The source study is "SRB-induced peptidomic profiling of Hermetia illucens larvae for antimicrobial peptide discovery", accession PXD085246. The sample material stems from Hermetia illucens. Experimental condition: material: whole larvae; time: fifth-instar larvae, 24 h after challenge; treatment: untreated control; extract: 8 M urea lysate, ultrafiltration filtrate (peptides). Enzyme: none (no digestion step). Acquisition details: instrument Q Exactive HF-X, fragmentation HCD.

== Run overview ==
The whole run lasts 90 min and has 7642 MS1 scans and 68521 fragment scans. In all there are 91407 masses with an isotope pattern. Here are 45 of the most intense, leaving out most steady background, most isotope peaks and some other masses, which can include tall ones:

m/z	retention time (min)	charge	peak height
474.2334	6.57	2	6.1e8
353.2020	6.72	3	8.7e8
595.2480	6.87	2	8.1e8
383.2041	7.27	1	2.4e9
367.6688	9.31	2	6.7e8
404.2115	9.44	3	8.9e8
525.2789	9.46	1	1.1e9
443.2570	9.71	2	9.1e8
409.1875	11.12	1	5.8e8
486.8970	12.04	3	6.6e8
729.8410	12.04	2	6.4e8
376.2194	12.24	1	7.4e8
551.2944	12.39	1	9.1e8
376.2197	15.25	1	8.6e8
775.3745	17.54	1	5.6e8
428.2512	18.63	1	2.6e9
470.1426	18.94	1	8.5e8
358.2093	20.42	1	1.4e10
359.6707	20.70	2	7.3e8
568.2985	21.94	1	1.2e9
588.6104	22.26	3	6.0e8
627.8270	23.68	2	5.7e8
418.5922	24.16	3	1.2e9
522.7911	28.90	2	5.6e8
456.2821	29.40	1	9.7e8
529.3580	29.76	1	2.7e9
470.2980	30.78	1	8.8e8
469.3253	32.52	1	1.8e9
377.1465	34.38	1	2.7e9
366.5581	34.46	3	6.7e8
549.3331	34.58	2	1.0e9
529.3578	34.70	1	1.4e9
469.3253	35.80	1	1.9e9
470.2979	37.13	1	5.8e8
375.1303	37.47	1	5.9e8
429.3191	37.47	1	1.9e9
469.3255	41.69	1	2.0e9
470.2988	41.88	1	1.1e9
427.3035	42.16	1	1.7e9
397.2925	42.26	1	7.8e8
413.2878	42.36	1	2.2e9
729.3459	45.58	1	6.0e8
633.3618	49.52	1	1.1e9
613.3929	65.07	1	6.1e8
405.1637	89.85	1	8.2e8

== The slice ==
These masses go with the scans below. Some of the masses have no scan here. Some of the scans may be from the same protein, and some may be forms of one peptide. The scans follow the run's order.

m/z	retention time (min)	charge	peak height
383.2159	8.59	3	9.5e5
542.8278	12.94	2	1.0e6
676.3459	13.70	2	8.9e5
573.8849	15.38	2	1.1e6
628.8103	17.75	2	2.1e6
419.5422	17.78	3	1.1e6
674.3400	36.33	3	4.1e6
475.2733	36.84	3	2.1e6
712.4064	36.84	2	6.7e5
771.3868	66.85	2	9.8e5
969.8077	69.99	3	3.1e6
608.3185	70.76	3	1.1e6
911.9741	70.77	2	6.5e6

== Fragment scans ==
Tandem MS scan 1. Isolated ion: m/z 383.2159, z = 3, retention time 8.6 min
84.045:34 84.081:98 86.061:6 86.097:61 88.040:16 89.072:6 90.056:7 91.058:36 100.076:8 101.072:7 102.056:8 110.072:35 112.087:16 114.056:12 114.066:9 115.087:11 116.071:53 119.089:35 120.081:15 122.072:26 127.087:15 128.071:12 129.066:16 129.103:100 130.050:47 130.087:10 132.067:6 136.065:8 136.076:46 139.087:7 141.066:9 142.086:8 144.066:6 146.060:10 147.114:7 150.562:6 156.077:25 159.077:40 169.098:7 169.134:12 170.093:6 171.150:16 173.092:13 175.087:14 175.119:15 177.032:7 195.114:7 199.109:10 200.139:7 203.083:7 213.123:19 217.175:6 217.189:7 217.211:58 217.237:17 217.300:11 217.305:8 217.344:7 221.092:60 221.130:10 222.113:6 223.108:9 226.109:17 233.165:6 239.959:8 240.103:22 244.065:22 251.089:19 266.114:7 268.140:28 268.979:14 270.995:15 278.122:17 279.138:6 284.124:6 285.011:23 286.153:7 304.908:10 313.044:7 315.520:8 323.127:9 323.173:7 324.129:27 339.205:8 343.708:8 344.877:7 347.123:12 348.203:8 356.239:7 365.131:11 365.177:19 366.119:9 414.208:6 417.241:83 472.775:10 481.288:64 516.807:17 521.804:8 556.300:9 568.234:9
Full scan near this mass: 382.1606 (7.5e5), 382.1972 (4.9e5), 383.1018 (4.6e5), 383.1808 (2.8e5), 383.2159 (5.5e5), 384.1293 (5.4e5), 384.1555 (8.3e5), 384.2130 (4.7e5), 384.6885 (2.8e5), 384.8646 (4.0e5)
Assignment: no peptide assigned

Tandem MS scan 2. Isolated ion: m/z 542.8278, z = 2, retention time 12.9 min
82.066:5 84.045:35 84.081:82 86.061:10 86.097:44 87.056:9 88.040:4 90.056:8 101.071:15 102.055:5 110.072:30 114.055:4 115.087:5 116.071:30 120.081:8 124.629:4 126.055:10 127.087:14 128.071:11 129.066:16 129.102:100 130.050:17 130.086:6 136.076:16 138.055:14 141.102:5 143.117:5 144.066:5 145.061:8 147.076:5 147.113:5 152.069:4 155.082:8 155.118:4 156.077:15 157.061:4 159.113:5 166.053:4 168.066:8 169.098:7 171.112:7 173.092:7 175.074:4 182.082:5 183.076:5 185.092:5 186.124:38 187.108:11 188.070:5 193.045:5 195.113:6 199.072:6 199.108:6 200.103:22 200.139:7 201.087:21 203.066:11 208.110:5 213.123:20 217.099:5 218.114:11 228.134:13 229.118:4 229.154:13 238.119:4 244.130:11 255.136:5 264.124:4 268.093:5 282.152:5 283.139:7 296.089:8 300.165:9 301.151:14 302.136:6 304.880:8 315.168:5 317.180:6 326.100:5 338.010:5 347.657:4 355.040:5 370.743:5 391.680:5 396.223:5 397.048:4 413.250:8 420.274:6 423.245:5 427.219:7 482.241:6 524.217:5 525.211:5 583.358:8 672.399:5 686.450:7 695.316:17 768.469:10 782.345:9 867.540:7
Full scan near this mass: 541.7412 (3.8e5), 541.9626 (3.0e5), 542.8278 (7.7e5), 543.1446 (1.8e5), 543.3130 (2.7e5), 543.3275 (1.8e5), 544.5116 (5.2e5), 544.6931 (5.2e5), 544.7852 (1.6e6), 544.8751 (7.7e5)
Assignment: GKNLGKAVVQA
ID confidence: 0.90
Annotated peaks: 90.06 is y1, 218.11 is y2, 317.18 is y3, 672.40 is y7, 186.12 is b2, 300.17 is b3, 413.25 is b4, 768.47 is b8, 867.54 is b9, 200.10 is y2-H2O, 201.09 is y2-NH3, 169.10 is b2-NH3, 282.15 is b3-H2O, 283.14 is b3-NH3, 396.22 is b4-NH3, 84.05 is imm Q-NH3, 84.08 is imm K-NH3, 86.10 is imm L/I, 87.06 is imm N, 101.07 is imm Q

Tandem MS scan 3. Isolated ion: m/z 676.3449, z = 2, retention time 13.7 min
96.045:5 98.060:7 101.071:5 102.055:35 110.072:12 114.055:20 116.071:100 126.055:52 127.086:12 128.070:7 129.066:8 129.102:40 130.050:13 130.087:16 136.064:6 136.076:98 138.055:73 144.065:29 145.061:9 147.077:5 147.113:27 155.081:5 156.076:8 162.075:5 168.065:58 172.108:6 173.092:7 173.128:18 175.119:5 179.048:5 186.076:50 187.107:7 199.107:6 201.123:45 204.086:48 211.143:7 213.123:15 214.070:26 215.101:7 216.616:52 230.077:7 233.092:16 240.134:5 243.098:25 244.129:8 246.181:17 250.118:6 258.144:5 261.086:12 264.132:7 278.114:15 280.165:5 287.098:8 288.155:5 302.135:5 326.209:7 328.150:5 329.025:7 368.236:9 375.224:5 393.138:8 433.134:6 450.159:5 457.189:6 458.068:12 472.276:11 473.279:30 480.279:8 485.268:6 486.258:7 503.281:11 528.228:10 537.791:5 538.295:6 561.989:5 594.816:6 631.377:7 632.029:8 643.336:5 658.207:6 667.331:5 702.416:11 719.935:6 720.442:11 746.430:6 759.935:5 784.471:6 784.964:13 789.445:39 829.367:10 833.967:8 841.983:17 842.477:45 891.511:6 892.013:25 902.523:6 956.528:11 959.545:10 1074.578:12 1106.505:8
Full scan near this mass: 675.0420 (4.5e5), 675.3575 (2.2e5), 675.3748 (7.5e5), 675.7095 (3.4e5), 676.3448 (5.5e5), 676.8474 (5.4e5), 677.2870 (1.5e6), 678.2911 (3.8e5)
Assignment: YNDGLSAKQEVK
ID confidence: 0.99
Annotated peaks: 147.11 is y1, 246.18 is y2, 375.22 is y3, 503.28 is y4, 631.38 is y5, 702.42 is y6, 789.45 is y7, 902.52 is y8, 959.55 is y9, 480.28 is y9 2+, 1074.58 is y10, 537.79 is y10 2+, 594.82 is y11 2+, 278.11 is b2, 393.14 is b3, 450.16 is b4, 1106.51 is b10, 129.10 is y1-H2O, 130.09 is y1-NH3, 485.27 is y4-H2O, 486.26 is y4-NH3, 261.09 is b2-NH3, 433.13 is b4-NH3, 250.12 is a2, 667.33 is p-H2O 2+, 240.13 is internal GLS-H2O, 258.14 is internal GLS, 287.10 is internal NDG, 101.07 is imm Q, 102.06 is imm E, 136.08 is imm Y, 538.30 is y10 2+ M+1

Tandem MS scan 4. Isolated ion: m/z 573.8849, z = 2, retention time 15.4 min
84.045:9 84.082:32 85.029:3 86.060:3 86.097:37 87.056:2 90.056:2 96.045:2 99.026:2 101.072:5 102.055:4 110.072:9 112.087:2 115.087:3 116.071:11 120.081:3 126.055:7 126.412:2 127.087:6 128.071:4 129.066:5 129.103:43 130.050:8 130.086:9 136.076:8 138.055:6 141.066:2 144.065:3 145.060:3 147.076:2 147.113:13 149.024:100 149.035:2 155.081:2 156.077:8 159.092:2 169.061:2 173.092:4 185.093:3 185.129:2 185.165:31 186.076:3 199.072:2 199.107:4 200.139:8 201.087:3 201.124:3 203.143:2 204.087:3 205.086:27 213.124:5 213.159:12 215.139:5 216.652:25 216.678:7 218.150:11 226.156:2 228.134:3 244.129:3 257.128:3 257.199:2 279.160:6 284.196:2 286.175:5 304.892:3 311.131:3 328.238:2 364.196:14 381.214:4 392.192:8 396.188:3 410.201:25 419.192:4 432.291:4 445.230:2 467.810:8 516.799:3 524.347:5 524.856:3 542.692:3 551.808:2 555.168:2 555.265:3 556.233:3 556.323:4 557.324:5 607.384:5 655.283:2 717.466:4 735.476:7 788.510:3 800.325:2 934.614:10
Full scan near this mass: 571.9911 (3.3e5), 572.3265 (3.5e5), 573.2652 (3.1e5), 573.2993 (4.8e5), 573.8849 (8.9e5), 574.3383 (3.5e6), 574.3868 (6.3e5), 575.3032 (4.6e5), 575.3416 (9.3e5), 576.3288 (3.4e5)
Assignment: VIAKKIIYAK
ID confidence: 0.50
Other contenders: VIAKKILYAK, probability 0.50
Annotated peaks for the first candidate: 147.11 is y1, 218.15 is y2, 381.21 is y3, 607.38 is y5, 735.48 is y6, 432.29 is y7 2+, 934.61 is y8, 467.81 is y8 2+, 524.35 is y9 2+, 213.16 is b2, 284.20 is b3, 129.10 is y1-H2O, 130.09 is y1-NH3, 200.14 is y2-H2O, 201.12 is y2-NH3, 185.17 is a2, 84.08 is imm K-NH3, 86.10 is imm L/I, 136.08 is imm Y

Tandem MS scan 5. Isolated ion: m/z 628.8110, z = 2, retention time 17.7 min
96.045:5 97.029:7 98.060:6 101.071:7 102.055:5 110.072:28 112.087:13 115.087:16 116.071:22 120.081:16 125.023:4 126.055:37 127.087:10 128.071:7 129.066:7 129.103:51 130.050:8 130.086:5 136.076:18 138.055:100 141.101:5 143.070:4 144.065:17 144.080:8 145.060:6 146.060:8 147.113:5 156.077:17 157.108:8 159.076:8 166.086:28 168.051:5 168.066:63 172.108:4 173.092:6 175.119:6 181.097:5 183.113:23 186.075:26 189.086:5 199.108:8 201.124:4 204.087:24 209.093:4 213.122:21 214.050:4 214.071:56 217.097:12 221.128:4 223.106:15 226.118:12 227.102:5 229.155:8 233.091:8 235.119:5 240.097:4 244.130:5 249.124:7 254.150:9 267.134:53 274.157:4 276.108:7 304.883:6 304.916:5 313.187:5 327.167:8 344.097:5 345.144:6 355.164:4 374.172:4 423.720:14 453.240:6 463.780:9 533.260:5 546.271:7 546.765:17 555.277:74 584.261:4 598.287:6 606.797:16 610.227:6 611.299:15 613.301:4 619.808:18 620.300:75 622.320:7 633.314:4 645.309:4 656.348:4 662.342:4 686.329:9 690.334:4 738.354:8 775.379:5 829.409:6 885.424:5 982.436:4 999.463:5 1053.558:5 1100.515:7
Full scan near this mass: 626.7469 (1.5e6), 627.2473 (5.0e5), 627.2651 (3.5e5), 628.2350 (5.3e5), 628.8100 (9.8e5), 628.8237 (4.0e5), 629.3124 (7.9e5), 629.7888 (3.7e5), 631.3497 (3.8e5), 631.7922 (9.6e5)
Assignment: RTNFGGGRSTGF
ID confidence: 0.99
Annotated peaks: 166.09 is y1, 223.11 is y2, 738.35 is y8, 885.42 is y9, 999.46 is y10, 1100.52 is y11, 633.31 is b6, 690.33 is b7, 423.72 is b8 2+, 546.27 is b11 2+, 982.44 is y10-NH3, 829.41 is b8-NH3, 662.34 is a7, 619.81 is p-H2O 2+, 620.30 is p-NH3 2+, 112.09 is imm R-NH3, 120.08 is imm F

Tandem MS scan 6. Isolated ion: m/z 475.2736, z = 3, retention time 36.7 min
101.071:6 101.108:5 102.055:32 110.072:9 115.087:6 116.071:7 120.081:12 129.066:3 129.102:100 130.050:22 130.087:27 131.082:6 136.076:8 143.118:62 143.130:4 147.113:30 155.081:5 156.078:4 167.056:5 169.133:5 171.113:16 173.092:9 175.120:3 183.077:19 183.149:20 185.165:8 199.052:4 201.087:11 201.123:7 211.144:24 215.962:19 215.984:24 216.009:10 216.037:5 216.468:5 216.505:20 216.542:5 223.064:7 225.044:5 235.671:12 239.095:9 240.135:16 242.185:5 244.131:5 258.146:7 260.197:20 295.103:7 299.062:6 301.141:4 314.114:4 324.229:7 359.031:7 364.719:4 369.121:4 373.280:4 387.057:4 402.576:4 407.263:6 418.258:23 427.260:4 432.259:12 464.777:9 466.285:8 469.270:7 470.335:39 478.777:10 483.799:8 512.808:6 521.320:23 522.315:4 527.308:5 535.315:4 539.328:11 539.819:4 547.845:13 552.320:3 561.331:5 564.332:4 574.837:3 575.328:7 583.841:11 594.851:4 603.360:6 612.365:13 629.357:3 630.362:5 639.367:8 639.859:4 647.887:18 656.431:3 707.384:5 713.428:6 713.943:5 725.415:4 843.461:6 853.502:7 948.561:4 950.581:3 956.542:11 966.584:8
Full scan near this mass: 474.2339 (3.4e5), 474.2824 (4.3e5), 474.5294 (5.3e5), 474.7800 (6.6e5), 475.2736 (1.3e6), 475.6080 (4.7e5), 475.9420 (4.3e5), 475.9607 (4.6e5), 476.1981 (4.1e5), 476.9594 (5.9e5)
Assignment: [+42.0106]-SAEKIKRFFQK
ID confidence: 0.99
Annotated peaks: 147.11 is y1, 725.42 is y5, 853.50 is y6, 427.26 is y6 2+, 966.58 is y7, 483.80 is y7 2+, 547.85 is y8 2+, 612.37 is y9 2+, 647.89 is y10 2+, 432.26 is y10 3+, 130.05 is b1, 201.09 is b2, 575.33 is b9 2+, 129.10 is y1-H2O, 130.09 is y1-NH3, 258.15 is y2-NH3, 539.33 is y8-NH3 2+, 603.36 is y9-H2O 2+, 639.37 is y10-NH3 2+, 183.08 is b2-H2O, 102.06 is a1, 173.09 is a2, 469.27 is p-H2O 3+, 101.07 is imm Q, 101.11 is imm K, 120.08 is imm F

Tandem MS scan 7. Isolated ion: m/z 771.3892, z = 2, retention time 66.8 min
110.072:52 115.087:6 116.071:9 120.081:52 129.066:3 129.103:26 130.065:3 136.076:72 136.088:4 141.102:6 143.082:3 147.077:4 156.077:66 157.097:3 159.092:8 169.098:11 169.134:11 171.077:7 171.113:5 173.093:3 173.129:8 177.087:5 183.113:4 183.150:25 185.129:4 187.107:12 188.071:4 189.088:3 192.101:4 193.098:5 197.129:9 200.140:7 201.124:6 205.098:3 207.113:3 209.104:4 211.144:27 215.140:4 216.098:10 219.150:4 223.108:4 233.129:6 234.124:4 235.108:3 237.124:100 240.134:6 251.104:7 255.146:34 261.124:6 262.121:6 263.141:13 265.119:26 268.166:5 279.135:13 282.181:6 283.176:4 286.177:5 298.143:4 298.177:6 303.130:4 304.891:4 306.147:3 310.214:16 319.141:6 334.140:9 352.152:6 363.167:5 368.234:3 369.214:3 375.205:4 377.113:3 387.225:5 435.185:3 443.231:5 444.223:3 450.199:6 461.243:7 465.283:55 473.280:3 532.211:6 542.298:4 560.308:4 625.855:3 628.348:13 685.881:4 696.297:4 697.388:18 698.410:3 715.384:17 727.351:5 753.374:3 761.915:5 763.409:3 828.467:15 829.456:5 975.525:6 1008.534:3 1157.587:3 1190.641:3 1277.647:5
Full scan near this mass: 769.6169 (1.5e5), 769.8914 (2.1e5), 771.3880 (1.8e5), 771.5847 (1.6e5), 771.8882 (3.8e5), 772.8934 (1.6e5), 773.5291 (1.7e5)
Assignment: TYSTNFLSYPIVH
ID confidence: 0.99
Annotated peaks: 156.08 is y1, 255.15 is y2, 368.23 is y3, 465.28 is y4, 628.35 is y5, 715.38 is y6, 828.47 is y7, 975.53 is y8, 1190.64 is y10, 1277.65 is y11, 265.12 is b2, 352.15 is b3, 334.14 is b3-H2O, 435.19 is b4-H2O, 696.30 is b6-H2O, 237.12 is a2, 171.08 is internal ST-H2O, 173.13 is internal LS-CO, 183.11 is internal LS-H2O, 183.15 is internal PI-CO, 189.09 is internal ST, 201.12 is internal LS, 211.14 is internal PI, 216.10 is internal TN, 223.11 is internal YS-CO, 233.13 is internal YP-CO, 234.12 is internal NF-CO, 251.10 is internal YS, 261.12 is internal YP, 262.12 is internal NF, 303.13 is internal STN, 310.21 is internal PIV, 363.17 is internal TNF, 375.21 is internal NFL, 450.20 is internal STNF, 461.24 is internal LSYP, 473.28 is internal YPIV, 110.07 is imm H, 120.08 is imm F, 136.08 is imm Y

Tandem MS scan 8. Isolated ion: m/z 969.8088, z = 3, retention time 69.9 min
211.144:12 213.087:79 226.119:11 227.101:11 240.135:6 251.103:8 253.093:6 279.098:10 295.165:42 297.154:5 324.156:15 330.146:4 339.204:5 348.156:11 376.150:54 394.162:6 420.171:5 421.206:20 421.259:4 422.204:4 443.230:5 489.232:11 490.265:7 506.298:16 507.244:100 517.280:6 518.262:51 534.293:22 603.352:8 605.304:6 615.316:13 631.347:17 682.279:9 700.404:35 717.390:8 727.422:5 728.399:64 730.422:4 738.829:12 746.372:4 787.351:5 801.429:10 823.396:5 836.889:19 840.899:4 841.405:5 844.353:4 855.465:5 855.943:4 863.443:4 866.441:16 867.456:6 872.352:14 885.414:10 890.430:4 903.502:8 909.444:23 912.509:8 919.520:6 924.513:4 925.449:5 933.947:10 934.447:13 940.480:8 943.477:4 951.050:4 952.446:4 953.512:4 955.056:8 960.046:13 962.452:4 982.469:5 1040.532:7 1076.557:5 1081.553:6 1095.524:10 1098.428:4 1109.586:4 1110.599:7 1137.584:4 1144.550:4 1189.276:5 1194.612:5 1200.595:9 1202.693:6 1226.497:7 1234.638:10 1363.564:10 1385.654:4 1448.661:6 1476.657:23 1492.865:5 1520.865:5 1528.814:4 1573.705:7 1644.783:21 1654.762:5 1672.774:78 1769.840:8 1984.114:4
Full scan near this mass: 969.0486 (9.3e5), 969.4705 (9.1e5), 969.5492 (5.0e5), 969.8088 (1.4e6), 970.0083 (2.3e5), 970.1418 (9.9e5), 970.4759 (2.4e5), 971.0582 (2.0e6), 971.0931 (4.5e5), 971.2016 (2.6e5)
Assignment: unknown

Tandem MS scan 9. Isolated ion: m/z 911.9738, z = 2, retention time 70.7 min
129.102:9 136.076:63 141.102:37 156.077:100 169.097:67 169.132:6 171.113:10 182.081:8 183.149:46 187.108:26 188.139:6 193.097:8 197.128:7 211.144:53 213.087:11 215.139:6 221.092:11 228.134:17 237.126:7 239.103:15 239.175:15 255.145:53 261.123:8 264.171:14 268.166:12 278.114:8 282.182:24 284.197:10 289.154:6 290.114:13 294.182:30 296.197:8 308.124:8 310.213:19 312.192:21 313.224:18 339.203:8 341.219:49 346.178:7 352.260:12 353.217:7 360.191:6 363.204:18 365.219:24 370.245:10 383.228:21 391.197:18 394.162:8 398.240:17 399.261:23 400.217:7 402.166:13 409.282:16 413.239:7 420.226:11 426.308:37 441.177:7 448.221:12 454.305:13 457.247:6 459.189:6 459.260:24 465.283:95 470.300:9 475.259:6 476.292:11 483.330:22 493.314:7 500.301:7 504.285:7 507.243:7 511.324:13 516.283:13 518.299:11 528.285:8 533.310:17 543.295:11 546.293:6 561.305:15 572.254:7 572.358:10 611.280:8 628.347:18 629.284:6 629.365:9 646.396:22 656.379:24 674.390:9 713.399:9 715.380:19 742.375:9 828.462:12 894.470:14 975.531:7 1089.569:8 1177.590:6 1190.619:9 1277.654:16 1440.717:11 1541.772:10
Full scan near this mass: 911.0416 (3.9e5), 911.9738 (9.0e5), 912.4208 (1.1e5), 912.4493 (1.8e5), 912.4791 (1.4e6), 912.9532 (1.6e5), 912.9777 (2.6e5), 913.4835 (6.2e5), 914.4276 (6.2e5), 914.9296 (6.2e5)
Relative to scan 7, this peptide measures about 281.17 Da heavier. Recurring here: that scan's y2, y4, y5, y6, y7, y8, y10 and y11. Moved by the same mass: that scan's b2 to 546.29 (b5 here).
Assignment: APLTYSTNFLSYPIVH
ID confidence: 0.99
Annotated peaks: 156.08 is y1, 255.15 is y2, 465.28 is y4, 628.35 is y5, 715.38 is y6, 828.46 is y7, 975.53 is y8, 1089.57 is y9, 1190.62 is y10, 1277.65 is y11, 1440.72 is y12, 1541.77 is y13, 169.10 is b2, 282.18 is b3, 383.23 is b4, 546.29 is b5, 264.17 is b3-H2O, 365.22 is b4-H2O, 528.29 is b5-H2O, 1177.59 is b11-H2O, 141.10 is a2, 518.30 is a5, 294.18 is internal PLT-H2O, 310.21 is internal PIV, 312.19 is internal PLT, 475.26 is internal PLTY, 136.08 is imm Y

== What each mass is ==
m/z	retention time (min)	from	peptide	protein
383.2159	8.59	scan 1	unknown	-
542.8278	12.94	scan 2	GKNLGKAVVQA	Prostaglandin reductase 1 (A0A7R8YMF0)
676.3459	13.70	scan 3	YNDGLSAKQEVK	Cuticle protein 6 (A0A7R8UN36)
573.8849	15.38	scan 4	VIAKKIIYAK (I or L uncertain)	Prostaglandin reductase 1 (A0A7R8YMF0)
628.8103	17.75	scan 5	RTNFGGGRSTGF	40S ribosomal protein S24 (A0A7R8YP03)
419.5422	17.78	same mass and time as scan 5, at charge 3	RTNFGGGRSTGF	40S ribosomal protein S24 (A0A7R8YP03)
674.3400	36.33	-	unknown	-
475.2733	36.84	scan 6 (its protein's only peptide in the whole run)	[+42.0106]-SAEKIKRFFQK	UBX domain-containing protein (A0A7R8UAU8) (rests on one peptide)
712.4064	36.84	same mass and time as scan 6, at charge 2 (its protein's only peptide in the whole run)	[+42.0106]-SAEKIKRFFQK	UBX domain-containing protein (A0A7R8UAU8) (rests on one peptide)
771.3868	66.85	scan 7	TYSTNFLSYPIVH	Cuticle protein 6 (A0A7R8UN36)
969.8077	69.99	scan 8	unknown	-
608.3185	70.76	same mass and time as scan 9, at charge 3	APLTYSTNFLSYPIVH	Cuticle protein 6 (A0A7R8UN36)
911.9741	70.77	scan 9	APLTYSTNFLSYPIVH	Cuticle protein 6 (A0A7R8UN36)

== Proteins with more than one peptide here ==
- Scans 2 and 4: 2 peptides of Prostaglandin reductase 1 (HERILL_LOCUS1820, A0A7R8YMF0). These scans cover residues 2-11 and 327-337 of its 337 residues.
- Scans 3, 7 and 9: 3 peptides of Cuticle protein 6 (HERILL_LOCUS6499, A0A7R8UN36). These scans cover residues 57-68 and 240-255 of its 255 residues.